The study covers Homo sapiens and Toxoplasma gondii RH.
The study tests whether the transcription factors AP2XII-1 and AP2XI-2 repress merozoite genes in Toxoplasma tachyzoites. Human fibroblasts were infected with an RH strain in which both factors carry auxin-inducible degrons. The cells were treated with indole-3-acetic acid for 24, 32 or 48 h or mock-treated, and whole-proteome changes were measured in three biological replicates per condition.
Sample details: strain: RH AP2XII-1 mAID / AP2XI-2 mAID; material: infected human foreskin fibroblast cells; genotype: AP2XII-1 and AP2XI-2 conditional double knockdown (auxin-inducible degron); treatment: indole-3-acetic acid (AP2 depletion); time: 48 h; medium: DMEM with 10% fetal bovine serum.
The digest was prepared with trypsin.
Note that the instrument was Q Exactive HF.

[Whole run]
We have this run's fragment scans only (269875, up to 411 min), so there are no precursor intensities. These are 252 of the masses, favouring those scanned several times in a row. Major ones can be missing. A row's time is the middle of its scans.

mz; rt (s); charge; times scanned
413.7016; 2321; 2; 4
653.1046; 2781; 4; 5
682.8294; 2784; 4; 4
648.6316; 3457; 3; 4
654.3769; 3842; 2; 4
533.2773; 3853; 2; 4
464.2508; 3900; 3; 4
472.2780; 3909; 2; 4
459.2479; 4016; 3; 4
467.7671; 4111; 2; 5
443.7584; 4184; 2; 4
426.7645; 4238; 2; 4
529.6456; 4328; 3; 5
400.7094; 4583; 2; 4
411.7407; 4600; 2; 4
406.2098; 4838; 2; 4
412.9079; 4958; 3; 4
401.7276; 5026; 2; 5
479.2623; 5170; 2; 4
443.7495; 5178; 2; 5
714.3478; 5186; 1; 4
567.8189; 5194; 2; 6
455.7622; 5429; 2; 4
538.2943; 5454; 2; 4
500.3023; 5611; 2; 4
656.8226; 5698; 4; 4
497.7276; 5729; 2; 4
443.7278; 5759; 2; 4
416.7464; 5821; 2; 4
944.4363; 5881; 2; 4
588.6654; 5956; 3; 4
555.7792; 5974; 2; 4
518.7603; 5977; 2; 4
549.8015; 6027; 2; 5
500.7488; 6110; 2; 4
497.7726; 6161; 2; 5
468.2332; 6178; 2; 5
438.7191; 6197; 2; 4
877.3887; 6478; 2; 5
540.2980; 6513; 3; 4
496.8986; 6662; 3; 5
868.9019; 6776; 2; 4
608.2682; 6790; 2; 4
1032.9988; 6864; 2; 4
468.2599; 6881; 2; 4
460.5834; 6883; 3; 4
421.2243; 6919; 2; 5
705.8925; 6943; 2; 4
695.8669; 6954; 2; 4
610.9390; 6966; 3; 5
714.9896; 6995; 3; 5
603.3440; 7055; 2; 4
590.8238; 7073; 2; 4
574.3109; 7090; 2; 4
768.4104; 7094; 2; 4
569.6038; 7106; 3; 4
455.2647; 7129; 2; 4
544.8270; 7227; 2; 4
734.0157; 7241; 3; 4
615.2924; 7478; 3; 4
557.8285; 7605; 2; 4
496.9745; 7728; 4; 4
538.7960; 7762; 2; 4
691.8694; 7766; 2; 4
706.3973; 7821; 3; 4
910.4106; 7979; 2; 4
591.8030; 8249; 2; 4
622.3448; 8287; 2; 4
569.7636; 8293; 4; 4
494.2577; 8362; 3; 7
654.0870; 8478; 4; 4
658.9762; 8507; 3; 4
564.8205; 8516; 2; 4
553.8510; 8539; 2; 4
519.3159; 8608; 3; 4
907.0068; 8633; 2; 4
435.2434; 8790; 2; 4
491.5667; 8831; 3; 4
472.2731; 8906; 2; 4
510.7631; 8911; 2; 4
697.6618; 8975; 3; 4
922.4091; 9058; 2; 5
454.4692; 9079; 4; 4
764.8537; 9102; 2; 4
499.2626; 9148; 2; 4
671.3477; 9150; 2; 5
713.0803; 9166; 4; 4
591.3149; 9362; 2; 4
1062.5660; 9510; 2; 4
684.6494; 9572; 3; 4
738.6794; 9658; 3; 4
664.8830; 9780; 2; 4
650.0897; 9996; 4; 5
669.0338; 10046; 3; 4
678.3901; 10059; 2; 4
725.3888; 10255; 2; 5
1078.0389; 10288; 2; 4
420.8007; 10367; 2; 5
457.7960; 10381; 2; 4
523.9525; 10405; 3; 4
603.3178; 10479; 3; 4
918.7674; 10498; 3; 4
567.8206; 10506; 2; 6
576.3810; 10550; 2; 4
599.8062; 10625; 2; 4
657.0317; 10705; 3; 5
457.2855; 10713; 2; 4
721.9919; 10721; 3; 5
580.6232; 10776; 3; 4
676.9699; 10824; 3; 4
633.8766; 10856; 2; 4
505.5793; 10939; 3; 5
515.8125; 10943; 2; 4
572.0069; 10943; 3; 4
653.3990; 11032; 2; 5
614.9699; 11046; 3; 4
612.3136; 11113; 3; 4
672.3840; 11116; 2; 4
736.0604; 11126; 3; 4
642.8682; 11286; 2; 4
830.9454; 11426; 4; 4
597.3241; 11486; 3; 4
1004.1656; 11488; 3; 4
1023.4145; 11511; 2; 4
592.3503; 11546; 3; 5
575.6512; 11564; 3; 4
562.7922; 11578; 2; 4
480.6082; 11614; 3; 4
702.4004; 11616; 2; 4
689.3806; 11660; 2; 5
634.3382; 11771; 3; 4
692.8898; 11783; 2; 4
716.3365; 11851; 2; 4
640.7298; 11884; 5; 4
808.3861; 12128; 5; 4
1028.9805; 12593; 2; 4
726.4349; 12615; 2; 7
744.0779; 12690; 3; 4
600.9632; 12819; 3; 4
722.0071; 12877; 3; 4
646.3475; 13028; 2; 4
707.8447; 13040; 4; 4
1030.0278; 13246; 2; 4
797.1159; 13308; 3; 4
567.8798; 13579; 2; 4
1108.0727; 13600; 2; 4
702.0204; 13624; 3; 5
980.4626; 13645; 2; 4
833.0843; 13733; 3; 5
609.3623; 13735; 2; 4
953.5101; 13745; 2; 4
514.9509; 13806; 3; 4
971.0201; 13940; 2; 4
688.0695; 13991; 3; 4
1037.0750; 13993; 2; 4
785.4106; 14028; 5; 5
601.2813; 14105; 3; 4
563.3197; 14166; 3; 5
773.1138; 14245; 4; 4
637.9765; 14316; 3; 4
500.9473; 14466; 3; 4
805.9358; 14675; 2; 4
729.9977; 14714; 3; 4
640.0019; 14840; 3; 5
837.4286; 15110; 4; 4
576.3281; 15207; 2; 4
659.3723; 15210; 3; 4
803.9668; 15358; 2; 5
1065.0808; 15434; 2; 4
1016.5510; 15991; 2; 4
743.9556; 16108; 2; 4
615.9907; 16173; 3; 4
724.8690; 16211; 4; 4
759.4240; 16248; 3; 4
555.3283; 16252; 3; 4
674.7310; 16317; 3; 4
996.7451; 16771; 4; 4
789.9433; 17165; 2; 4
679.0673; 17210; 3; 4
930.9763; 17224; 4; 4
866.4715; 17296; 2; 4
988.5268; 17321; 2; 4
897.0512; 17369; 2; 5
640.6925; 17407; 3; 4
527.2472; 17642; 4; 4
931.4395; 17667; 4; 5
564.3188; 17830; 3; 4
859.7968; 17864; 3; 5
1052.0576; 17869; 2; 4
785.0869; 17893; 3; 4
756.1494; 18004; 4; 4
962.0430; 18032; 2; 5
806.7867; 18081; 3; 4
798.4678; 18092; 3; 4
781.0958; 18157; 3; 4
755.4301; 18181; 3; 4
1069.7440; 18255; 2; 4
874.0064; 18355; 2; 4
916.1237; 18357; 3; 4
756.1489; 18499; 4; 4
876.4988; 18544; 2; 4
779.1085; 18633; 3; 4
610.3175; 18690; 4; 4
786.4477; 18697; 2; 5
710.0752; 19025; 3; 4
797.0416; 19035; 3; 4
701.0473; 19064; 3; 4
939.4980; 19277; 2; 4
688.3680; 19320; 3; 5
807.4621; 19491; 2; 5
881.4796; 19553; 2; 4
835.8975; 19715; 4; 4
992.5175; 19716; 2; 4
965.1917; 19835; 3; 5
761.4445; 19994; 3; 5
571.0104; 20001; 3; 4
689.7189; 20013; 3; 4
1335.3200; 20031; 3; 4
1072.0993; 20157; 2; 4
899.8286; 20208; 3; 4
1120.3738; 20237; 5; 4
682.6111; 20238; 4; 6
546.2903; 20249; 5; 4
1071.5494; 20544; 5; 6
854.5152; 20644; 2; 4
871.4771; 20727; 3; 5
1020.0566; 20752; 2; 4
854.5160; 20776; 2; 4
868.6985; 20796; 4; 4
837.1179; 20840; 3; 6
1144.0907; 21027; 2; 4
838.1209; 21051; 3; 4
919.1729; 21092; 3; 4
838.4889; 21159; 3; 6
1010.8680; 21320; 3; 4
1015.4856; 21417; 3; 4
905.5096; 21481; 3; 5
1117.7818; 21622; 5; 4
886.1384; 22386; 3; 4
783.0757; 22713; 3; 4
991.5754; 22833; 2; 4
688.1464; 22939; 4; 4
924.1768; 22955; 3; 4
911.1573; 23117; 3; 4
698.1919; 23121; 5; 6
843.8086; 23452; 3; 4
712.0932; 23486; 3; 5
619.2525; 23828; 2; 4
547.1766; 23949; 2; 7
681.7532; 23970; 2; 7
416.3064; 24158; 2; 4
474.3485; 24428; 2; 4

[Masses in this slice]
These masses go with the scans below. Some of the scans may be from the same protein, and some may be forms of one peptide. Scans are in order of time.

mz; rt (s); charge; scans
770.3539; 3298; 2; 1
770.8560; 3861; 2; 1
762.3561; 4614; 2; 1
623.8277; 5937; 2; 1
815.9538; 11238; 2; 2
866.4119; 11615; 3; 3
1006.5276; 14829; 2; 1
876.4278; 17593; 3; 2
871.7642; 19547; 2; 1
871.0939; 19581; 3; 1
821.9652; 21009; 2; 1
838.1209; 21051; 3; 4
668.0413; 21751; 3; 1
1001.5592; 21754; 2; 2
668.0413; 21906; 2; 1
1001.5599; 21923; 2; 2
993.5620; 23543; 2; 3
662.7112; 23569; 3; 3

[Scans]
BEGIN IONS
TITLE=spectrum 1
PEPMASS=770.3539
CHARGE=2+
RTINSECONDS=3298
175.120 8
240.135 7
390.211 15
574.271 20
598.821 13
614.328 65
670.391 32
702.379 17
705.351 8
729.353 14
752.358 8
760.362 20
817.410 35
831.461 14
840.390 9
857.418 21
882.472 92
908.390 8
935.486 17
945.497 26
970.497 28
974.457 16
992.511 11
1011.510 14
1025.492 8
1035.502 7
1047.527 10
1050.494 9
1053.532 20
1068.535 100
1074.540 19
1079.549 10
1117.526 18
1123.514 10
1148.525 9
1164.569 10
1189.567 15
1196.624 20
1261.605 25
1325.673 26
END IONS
Suggested sequence: MYQM(ox)LQDPNVER, secure
Protein: HEAT repeat-containing protein (BN1205_012790, B9PYG8, Toxoplasma gondii)
Interpreted peaks:
- y1, 175.120
- y5, 614.328
- y6, 729.353
- y7, 857.418
- y8, 970.497
- y9, 1117.526
- y7-NH3, 840.390
- y9-CH4SO, 1053.532
Probable second peptide in the scan: LVEKGEPDGVLPER (2+), giving y6 670.391, y8 882.472, y9 1011.510, y10 1068.535, y11 1196.624, y12 1325.673

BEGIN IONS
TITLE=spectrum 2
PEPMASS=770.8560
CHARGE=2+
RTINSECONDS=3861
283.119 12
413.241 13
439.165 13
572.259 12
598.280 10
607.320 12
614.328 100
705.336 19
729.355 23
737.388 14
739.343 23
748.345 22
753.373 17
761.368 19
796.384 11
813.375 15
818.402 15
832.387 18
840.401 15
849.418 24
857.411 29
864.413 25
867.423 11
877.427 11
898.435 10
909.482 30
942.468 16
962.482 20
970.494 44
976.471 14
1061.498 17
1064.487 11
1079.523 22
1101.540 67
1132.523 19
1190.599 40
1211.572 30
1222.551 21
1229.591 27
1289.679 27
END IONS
Suggested sequence: M(ox)YQMLQDPNVER isolated at M+1, secure
Protein: HEAT repeat-containing protein (BN1205_012790, B9PYG8, Toxoplasma gondii)
Interpreted peaks:
- y5, 614.328
- y6, 729.355
- y7, 857.411
- y8, 970.494
- y9, 1101.540
- y10, 1229.591
- b3, 439.165
- y10-H2O, 1211.572

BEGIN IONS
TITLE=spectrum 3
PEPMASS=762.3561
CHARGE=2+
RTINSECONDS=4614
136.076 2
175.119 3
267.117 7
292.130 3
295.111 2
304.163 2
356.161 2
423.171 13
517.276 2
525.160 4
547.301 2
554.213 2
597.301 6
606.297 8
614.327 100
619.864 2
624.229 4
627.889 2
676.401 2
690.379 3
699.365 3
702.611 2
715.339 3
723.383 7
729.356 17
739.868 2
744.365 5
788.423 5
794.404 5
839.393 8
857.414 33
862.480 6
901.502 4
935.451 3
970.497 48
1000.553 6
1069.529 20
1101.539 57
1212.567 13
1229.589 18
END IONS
Against scan 1, the neutral mass is about 16.00 Da lighter. The peaks in common include scan 1's y1, y5, y6, y7 and y8. Moved by the same mass: that scan's y9 to 1101.539.
Suggested sequence: MYQMLQDPNVER, secure
Protein: HEAT repeat-containing protein (BN1205_012790, B9PYG8, Toxoplasma gondii)
Interpreted peaks:
- y1, 175.119
- y2, 304.163
- y4, 517.276
- y5, 614.327
- y6, 729.356
- y7, 857.414
- y8, 970.497
- y9, 1101.539
- y10, 1229.589
- b2, 295.111
- b3, 423.171
- b4, 554.213
- y5-NH3, 597.301
- y10-NH3, 1212.567
- y10-H2O²⁺, 606.297
- a2, 267.117
- int YQ, 292.130
- imm(Y), 136.076

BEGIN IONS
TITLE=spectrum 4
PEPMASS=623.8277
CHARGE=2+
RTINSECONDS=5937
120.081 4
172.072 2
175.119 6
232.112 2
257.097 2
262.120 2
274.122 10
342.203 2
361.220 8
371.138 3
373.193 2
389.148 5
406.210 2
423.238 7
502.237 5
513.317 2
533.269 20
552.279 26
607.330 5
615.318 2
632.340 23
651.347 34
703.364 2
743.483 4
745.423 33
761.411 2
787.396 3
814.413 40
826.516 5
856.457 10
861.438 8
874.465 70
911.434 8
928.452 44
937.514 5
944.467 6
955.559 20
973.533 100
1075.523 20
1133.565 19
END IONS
Suggested sequence: IC(cam)VELVGDVSR, secure
Protein: HEAT repeat-containing protein (BN1205_012790, B9PYG8, Toxoplasma gondii)
Interpreted peaks:
- y1, 175.119
- y3, 361.220
- y5, 533.269
- y6, 632.340
- y7, 745.423
- y8, 874.465
- y9, 973.533
- y10, 1133.565
- b2, 274.122
- b3, 373.193
- b4, 502.237
- b5, 615.318
- y8-H2O, 856.457
- int VEL, 342.203
- int C(cam)VE-H2O, 371.138
- int C(cam)VE, 389.148
Probable second peptide in the scan: GNFNYVEFTR (2+), giving b2 172.072, y3 423.238, y4 552.279, y5 651.347, y6 814.413, y7 928.452, y8 1075.523

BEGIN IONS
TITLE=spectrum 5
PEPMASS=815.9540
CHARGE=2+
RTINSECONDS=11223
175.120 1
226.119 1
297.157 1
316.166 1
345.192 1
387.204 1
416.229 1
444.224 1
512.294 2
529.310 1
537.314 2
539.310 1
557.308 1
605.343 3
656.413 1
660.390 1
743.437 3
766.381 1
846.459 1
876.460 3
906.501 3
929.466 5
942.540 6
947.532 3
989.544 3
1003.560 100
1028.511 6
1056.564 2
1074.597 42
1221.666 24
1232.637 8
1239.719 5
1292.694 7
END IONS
Suggested sequence: ALGPAFAPYSSPLLAR, secure
Protein: HEAT repeat-containing protein (BN1205_012790, B9PYG8, Toxoplasma gondii)
Interpreted peaks:
- y1, 175.120
- y6, 656.413
- y7, 743.437
- y8, 906.501
- y9, 1003.560
- y10, 1074.597
- y11, 1221.666
- y12, 1292.694
- b6, 557.308
- int GPA, 226.119
- int PAF, 316.166
- int PAFA, 387.204

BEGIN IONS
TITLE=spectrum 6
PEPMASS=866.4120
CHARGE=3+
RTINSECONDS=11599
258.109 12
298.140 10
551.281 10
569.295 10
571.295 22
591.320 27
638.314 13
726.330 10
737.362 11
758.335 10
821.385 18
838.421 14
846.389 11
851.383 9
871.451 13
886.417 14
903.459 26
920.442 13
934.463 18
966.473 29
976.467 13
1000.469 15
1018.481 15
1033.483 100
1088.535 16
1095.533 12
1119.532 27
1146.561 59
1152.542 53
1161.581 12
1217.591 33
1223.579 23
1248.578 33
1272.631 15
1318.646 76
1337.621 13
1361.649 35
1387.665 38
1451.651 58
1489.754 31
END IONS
Suggested sequence: DAAFNC(cam)LGALINNAGESC(cam)KPSM(ox)LK, probable
Protein: HEAT repeat-containing protein (BN1205_012790, B9PYG8, Toxoplasma gondii)
Interpreted peaks:
- y5, 591.320
- y8, 966.473
- y9, 1095.533
- y10, 1152.542
- y11, 1223.579
- y12, 1337.621
- y13, 1451.651
- y13²⁺, 726.330
- y17²⁺, 903.459
- b3, 258.109
- b10, 1033.483
- b11, 1146.561
- y13-CH4SO, 1387.665
- y17-CH4SO²⁺, 871.451

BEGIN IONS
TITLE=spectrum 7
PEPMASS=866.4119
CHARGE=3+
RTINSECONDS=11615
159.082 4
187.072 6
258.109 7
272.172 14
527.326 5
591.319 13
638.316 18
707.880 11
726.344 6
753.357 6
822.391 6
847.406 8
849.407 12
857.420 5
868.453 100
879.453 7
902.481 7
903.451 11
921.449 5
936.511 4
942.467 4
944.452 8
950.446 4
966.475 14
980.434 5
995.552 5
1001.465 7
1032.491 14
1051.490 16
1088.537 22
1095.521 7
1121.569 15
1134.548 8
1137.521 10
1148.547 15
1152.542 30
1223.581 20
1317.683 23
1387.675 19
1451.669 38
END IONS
Same precursor as scan 6 and at about the same time. Recurring here: that scan's b3, y5, y8, y9, y10, y11, y13 and y17²⁺.
Suggested sequence: DAAFNC(cam)LGALINNAGESC(cam)KPSM(ox)LK, probable
Protein: HEAT repeat-containing protein (BN1205_012790, B9PYG8, Toxoplasma gondii)
Interpreted peaks:
- y5, 591.319
- y7, 879.453
- y8, 966.475
- y9, 1095.521
- y10, 1152.542
- y11, 1223.581
- y13, 1451.669
- y17²⁺, 903.451
- b2, 187.072
- b3, 258.109
- y8-CH4SO, 902.481
- y10-CH4SO, 1088.537
- y13-CH4SO, 1387.675

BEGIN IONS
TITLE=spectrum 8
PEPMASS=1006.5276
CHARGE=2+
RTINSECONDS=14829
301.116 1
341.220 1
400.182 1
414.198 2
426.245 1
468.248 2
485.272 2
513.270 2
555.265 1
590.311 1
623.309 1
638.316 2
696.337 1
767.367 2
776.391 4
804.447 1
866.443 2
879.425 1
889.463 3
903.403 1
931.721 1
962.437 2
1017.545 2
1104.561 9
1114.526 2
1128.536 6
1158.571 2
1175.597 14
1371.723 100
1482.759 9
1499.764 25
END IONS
Suggested sequence: LGDQVQPVASQIWAC(cam)LAR, secure
Protein: HEAT repeat-containing protein (BN1205_012790, B9PYG8, Toxoplasma gondii)
Interpreted peaks:
- y5, 590.311
- y6, 776.391
- y7, 889.463
- y8, 1017.545
- y9, 1104.561
- y10, 1175.597
- y12, 1371.723
- y13, 1499.764
- b4, 414.198
- b5, 513.270
- y10-NH3, 1158.571
- y13-NH3, 1482.759
- b6-H2O, 623.309
- a5, 485.272
- int GDQ, 301.116
- int GDQV, 400.182

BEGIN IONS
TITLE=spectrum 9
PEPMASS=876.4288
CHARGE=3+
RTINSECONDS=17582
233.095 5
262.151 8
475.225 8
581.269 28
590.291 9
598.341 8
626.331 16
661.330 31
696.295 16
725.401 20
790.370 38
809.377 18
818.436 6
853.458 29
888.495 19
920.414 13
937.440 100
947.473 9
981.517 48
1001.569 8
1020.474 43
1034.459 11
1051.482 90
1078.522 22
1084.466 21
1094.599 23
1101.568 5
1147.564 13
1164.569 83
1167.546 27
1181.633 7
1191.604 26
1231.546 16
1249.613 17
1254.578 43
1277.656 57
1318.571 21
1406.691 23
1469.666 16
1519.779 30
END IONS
Suggested sequence: LLDHFVQQLSQSFM(ox)FEANEATR, secure
Protein: HEAT repeat-containing protein (BN1205_012790, B9PYG8, Toxoplasma gondii)
Interpreted peaks:
- y5, 590.291
- y6, 661.330
- y7, 790.370
- y8, 937.440
- y9, 1084.466
- y10, 1231.546
- y11, 1318.571
- b5, 626.331
- b6, 725.401
- b7, 853.458
- b8, 981.517
- b9, 1094.599
- b10, 1181.633
- y8-NH3, 920.414
- y9-CH4SO, 1020.474
- y11-CH4SO, 1254.578
- y13-CH4SO, 1469.666
- b20-H2O²⁺, 1167.546

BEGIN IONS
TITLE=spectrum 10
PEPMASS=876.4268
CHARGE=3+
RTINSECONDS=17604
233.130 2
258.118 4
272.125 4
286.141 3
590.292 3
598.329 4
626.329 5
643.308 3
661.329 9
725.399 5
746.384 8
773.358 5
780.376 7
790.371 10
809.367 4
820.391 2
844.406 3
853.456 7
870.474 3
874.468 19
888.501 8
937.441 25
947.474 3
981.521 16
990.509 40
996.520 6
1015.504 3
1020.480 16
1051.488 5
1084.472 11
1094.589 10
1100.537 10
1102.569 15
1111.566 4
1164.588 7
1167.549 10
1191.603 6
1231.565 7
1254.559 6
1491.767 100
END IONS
The same precursor as scan 9 and at about the same time. The peaks in common include scan 9's b7, b8, b9, y5, y6, y7, y8 and y9.
Suggested sequence: LLDHFVQQLSQSFM(ox)FEANEATR, secure
Protein: HEAT repeat-containing protein (BN1205_012790, B9PYG8, Toxoplasma gondii)
Interpreted peaks:
- y5, 590.292
- y6, 661.329
- y7, 790.371
- y8, 937.441
- y9, 1084.472
- b5, 626.329
- b6, 725.399
- b7, 853.456
- b8, 981.521
- b9, 1094.589
- y6-H2O, 643.308
- y9-CH4SO, 1020.480
- b20-H2O²⁺, 1167.549

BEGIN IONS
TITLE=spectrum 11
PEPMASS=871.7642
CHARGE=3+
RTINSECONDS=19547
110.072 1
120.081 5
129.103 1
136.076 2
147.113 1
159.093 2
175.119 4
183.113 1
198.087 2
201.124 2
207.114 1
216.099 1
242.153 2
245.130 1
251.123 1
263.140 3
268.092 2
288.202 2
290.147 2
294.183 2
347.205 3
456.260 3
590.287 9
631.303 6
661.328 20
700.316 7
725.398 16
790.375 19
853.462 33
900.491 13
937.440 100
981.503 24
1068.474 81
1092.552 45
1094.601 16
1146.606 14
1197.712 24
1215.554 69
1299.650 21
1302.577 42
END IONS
Suggested sequence: LLDHFVQQLSQSFMFEANEATR isolated at M+2, secure
Protein: HEAT repeat-containing protein (BN1205_012790, B9PYG8, Toxoplasma gondii)
Interpreted peaks:
- y1, 175.119
- y3, 347.205
- y5, 590.287
- y6, 661.328
- y7, 790.375
- y8, 937.440
- y9, 1068.474
- y10, 1215.554
- y11, 1302.577
- b6, 725.398
- b7, 853.462
- b8, 981.503
- b9, 1094.601
- int LS-H2O, 183.113
- int SQ-H2O, 198.087
- int LS, 201.124
- int SQ, 216.099
- int QL, 242.153
- imm(H), 110.072
- imm(F), 120.081

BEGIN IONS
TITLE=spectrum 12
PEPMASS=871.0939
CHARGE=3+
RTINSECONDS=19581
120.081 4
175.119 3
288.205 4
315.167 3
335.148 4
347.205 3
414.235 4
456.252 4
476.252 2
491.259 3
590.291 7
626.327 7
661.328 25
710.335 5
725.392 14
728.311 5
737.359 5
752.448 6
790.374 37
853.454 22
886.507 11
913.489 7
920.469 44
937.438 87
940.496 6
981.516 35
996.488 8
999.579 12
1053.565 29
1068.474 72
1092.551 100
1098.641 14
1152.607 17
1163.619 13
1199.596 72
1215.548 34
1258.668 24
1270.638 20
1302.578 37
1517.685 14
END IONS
Relative to scan 10, the neutral mass is about 16.00 Da lighter. Shared peaks include scan 10's b5, b6, b7, b8, y5, y6, y7 and y8. Shifted by that mass: that scan's y9 to 1068.474.
Suggested sequence: LLDHFVQQLSQSFMFEANEATR, secure
Protein: HEAT repeat-containing protein (BN1205_012790, B9PYG8, Toxoplasma gondii)
Interpreted peaks:
- y1, 175.119
- y3, 347.205
- y4, 476.252
- y5, 590.291
- y6, 661.328
- y7, 790.374
- y8, 937.438
- y9, 1068.474
- y10, 1215.548
- y11, 1302.578
- y13, 1517.685
- b5, 626.327
- b6, 725.392
- b7, 853.454
- b8, 981.516
- b8²⁺, 491.259
- b10-H2O, 1163.619
- imm(F), 120.081

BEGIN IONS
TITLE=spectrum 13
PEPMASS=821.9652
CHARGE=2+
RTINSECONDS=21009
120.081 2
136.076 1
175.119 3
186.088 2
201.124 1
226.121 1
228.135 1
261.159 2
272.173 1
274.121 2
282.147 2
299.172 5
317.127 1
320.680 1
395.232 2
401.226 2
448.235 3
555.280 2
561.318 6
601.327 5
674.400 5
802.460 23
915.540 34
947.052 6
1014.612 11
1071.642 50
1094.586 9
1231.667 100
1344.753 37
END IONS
Suggested sequence: QGLLC(cam)GVIQILC(cam)LR, secure
Protein: HEAT repeat-containing protein (BN1205_012790, B9PYG8, Toxoplasma gondii)
Interpreted peaks:
- y1, 175.119
- y3, 448.235
- y4, 561.318
- y5, 674.400
- y6, 802.460
- y7, 915.540
- y8, 1014.612
- y9, 1071.642
- y10, 1231.667
- y11, 1344.753
- b2, 186.088
- b3, 299.172
- b3-NH3, 282.147
- b4-NH3, 395.232
- int LC(cam), 274.121
- int C(cam)GV, 317.127

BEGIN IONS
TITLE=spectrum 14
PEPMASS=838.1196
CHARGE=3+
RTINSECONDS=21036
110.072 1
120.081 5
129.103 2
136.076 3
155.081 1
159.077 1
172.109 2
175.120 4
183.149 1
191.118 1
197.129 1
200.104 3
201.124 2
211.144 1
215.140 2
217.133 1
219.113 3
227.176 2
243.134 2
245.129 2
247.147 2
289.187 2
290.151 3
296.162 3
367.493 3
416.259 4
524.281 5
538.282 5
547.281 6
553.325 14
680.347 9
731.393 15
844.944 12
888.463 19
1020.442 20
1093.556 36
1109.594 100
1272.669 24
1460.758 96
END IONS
Suggested sequence: QAIELVGDLISTYGGDLTLHLQR, probable
Protein: HEAT repeat-containing protein (BN1205_012790, B9PYG8, Toxoplasma gondii)
Interpreted peaks:
- y1, 175.120
- y3, 416.259
- y4, 553.325
- y10, 1109.594
- y11, 1272.669
- b2, 200.104
- b14, 1460.758
- b3-NH3, 296.162
- b5-NH3, 538.282
- a2, 172.109
- int LT-H2O, 197.129
- int IS, 201.124
- int LT, 215.140
- int LI, 227.176
- int IE, 243.134
- imm(H), 110.072
- imm(Y), 136.076

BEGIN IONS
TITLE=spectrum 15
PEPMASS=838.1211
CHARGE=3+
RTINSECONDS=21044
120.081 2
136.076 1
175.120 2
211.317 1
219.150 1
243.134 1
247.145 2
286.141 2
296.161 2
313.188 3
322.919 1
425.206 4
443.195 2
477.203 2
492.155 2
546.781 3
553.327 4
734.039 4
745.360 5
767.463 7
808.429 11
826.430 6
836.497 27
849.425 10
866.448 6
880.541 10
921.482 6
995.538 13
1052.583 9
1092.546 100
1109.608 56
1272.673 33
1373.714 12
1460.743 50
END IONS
Same precursor as scan 14 and at about the same time. Recurring here: scan 14's b14, y1, y4, y10 and y11.
Suggested sequence: QAIELVGDLISTYGGDLTLHLQR, secure
Protein: HEAT repeat-containing protein (BN1205_012790, B9PYG8, Toxoplasma gondii)
Interpreted peaks:
- y1, 175.120
- y4, 553.327
- y6, 767.463
- y7, 880.541
- y10, 1109.608
- y11, 1272.673
- y12, 1373.714
- b3, 313.188
- b8, 826.430
- b10, 1052.583
- b14, 1460.743
- y17-NH3²⁺, 921.482
- b3-NH3, 296.161
- b4-NH3, 425.206
- b8-H2O, 808.429
- int IE, 243.134
- int GDL, 286.141
- imm(Y), 136.076

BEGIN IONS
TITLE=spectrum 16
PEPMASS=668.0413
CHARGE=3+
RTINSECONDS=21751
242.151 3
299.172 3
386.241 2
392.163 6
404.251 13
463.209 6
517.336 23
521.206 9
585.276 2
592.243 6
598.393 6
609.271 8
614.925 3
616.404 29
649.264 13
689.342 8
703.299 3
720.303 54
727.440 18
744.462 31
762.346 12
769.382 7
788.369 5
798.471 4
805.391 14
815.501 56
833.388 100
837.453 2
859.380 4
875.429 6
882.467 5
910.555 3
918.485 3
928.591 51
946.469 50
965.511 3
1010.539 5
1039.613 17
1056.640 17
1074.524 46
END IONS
Suggested sequence: APFM(ox)EQLLQLAQVLGTVK, secure
Protein: HEAT repeat-containing protein (BN1205_012790, B9PYG8, Toxoplasma gondii)
Interpreted peaks:
- y4, 404.251
- y5, 517.336
- y6, 616.404
- y7, 744.462
- y8, 815.501
- y9, 928.591
- y10, 1056.640
- b5, 592.243
- b6, 720.303
- b7, 833.388
- b8, 946.469
- b9, 1074.524
- y4-H2O, 386.241
- y6-H2O, 598.393
- y7-NH3, 727.440
- y8-NH3, 798.471
- y10-NH3, 1039.613
- b8-CH4SO, 882.467
- b9-CH4SO, 1010.539
- a7, 805.391
- int QL, 242.151
- int AQV, 299.172
- int PFM(ox), 392.163
- int PFM(ox)E, 521.206
- int PFM(ox)EQ, 649.264
- int PFM(ox)EQL, 762.346

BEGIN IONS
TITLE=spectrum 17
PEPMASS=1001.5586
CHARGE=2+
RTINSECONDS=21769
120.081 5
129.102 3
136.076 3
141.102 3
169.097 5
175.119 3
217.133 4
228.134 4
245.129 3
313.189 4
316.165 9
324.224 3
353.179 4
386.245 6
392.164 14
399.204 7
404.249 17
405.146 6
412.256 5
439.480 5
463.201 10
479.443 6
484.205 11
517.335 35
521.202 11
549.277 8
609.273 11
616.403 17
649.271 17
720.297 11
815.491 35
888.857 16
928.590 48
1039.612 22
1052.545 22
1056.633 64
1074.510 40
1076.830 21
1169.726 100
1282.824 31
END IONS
The same neutral mass as scan 16, at another charge and at about the same time. Shared peaks include scan 16's b6, b9, y4, y5, y6, y8, y9 and y10.
Suggested sequence: APFM(ox)EQLLQLAQVLGTVK, secure
Protein: HEAT repeat-containing protein (BN1205_012790, B9PYG8, Toxoplasma gondii)
Interpreted peaks:
- y4, 404.249
- y5, 517.335
- y6, 616.403
- y8, 815.491
- y9, 928.590
- y10, 1056.633
- y11, 1169.726
- y12, 1282.824
- b2, 169.097
- b3, 316.165
- b4, 463.201
- b6, 720.297
- b9, 1074.510
- y1-H2O, 129.102
- y4-H2O, 386.245
- y10-NH3, 1039.612
- b4-CH4SO, 399.204
- a2, 141.102
- int PF-CO, 217.133
- int QV, 228.134
- int PF, 245.129
- int QLA, 313.189
- int PFM(ox), 392.164
- int M(ox)EQ, 405.146
- int LAQV, 412.256
- imm(F), 120.081

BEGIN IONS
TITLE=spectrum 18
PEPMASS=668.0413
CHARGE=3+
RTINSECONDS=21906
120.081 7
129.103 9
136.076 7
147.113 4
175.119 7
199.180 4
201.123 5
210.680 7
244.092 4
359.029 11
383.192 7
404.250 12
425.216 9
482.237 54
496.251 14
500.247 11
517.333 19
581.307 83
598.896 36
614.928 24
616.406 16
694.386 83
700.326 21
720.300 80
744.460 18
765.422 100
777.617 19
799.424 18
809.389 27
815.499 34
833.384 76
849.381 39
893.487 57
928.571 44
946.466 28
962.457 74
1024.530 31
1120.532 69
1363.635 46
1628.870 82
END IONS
The same precursor as scan 16, but 3 min later. Recurring here: scan 16's b7, b8, y4, y5, y6, y7, y8 and y9.
Suggested sequence: APFM(ox)EQLLQLAQVLGTVK, secure
Protein: HEAT repeat-containing protein (BN1205_012790, B9PYG8, Toxoplasma gondii)
Interpreted peaks:
- y1, 147.113
- y4, 404.250
- y5, 517.333
- y6, 616.406
- y7, 744.460
- y8, 815.499
- y9, 928.571
- b6, 720.300
- b7, 833.384
- b8, 946.466
- y1-H2O, 129.103
- imm(F), 120.081

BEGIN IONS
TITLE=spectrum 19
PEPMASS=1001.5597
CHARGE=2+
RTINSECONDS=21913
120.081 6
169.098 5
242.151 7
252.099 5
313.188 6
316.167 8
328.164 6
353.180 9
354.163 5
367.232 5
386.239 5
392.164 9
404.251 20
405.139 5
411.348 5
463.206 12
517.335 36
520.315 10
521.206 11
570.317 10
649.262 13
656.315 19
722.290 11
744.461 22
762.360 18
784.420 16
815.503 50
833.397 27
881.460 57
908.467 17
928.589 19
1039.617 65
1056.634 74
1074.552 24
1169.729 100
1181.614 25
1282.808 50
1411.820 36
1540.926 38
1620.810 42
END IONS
The same precursor as scan 17, but 2 min later. Recurring here: scan 17's b4, y4, y5, y8, y9, y10, y11 and y12.
Suggested sequence: APFM(ox)EQLLQLAQVLGTVK, secure
Protein: HEAT repeat-containing protein (BN1205_012790, B9PYG8, Toxoplasma gondii)
Interpreted peaks:
- y4, 404.251
- y5, 517.335
- y7, 744.461
- y8, 815.503
- y9, 928.589
- y10, 1056.634
- y11, 1169.729
- y12, 1282.808
- b2, 169.098
- b3, 316.167
- b4, 463.206
- b7, 833.397
- y4-H2O, 386.239
- y10-NH3, 1039.617
- y10-NH3²⁺, 520.315
- int QL, 242.151
- int QLA, 313.188
- int PFM(ox), 392.164
- int PFM(ox)E, 521.206
- imm(F), 120.081

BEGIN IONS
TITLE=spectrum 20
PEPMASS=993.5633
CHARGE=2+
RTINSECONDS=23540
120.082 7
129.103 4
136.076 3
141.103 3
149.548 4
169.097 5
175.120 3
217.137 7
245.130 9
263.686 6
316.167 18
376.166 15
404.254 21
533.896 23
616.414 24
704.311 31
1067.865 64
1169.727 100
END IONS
Compared with scan 16, the neutral mass is about 15.99 Da lighter. Recurring here: that scan's y4 and y6. Shifted by that mass: scan 16's b6 to 704.311.
Suggested sequence: APFMEQLLQLAQVLGTVK, probable
Protein: HEAT repeat-containing protein (BN1205_012790, B9PYG8, Toxoplasma gondii)
Interpreted peaks:
- y4, 404.254
- y6, 616.414
- y11, 1169.727
- b2, 169.097
- b3, 316.167
- b6, 704.311
- y1-H2O, 129.103
- a2, 141.103
- int PF-CO, 217.137
- int PF, 245.130
- imm(F), 120.082

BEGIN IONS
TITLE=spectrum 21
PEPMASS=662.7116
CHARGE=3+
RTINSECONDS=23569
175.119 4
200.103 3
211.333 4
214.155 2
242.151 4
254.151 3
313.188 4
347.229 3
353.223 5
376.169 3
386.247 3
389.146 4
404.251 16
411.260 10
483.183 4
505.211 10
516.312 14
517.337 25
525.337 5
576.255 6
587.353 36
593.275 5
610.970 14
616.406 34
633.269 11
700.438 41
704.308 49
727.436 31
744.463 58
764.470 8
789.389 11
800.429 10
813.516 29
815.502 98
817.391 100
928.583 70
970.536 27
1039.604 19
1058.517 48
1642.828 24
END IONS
Same neutral mass as scan 20, at another charge and at about the same time. Shared peaks include scan 20's b6, y4 and y6.
Suggested sequence: APFMEQLLQLAQVLGTVK, secure
Protein: HEAT repeat-containing protein (BN1205_012790, B9PYG8, Toxoplasma gondii)
Interpreted peaks:
- y3, 347.229
- y4, 404.251
- y5, 517.337
- y6, 616.406
- y7, 744.463
- y8, 815.502
- y9, 928.583
- b5, 576.255
- b6, 704.308
- b7, 817.391
- y4-H2O, 386.247
- y7-NH3, 727.436
- y10-NH3, 1039.604
- int AQ, 200.103
- int QL-CO, 214.155
- int QL, 242.151
- int QLA, 313.188
- int PFM, 376.169
- int PFME, 505.211
- int PFMEQ, 633.269

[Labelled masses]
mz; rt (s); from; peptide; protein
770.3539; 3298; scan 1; MYQM(ox)LQDPNVER; HEAT repeat-containing protein (B9PYG8)
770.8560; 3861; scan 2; M(ox)YQMLQDPNVER isolated at M+1; HEAT repeat-containing protein (B9PYG8)
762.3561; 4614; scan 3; MYQMLQDPNVER; HEAT repeat-containing protein (B9PYG8)
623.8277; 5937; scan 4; IC(cam)VELVGDVSR; HEAT repeat-containing protein (B9PYG8)
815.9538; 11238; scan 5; ALGPAFAPYSSPLLAR; HEAT repeat-containing protein (B9PYG8)
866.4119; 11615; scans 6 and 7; DAAFNC(cam)LGALINNAGESC(cam)KPSM(ox)LK; HEAT repeat-containing protein (B9PYG8)
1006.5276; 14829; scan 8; LGDQVQPVASQIWAC(cam)LAR; HEAT repeat-containing protein (B9PYG8)
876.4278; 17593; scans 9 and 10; LLDHFVQQLSQSFM(ox)FEANEATR; HEAT repeat-containing protein (B9PYG8)
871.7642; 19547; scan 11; LLDHFVQQLSQSFMFEANEATR isolated at M+2; HEAT repeat-containing protein (B9PYG8)
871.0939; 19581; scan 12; LLDHFVQQLSQSFMFEANEATR; HEAT repeat-containing protein (B9PYG8)
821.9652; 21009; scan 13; QGLLC(cam)GVIQILC(cam)LR; HEAT repeat-containing protein (B9PYG8)
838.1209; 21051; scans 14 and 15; QAIELVGDLISTYGGDLTLHLQR; HEAT repeat-containing protein (B9PYG8)
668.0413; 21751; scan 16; APFM(ox)EQLLQLAQVLGTVK; HEAT repeat-containing protein (B9PYG8)
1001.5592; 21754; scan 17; APFM(ox)EQLLQLAQVLGTVK; HEAT repeat-containing protein (B9PYG8)
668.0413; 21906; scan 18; APFM(ox)EQLLQLAQVLGTVK; HEAT repeat-containing protein (B9PYG8)
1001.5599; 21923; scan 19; APFM(ox)EQLLQLAQVLGTVK; HEAT repeat-containing protein (B9PYG8)
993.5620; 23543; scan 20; APFMEQLLQLAQVLGTVK; HEAT repeat-containing protein (B9PYG8)
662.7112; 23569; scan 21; APFMEQLLQLAQVLGTVK; HEAT repeat-containing protein (B9PYG8)

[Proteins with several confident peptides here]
- Scans 1, 2, 3, 4, 5, 6, 7, 8, 9, 10, 11, 12, 13, 14, 15, 16, 17, 18, 19, 20 and 21: 9 peptides of HEAT repeat-containing protein (BN1205_012790, B9PYG8, Toxoplasma gondii). These scans cover residues 582-627, 630-661, 756-794 and 909-949 of its 971 residues.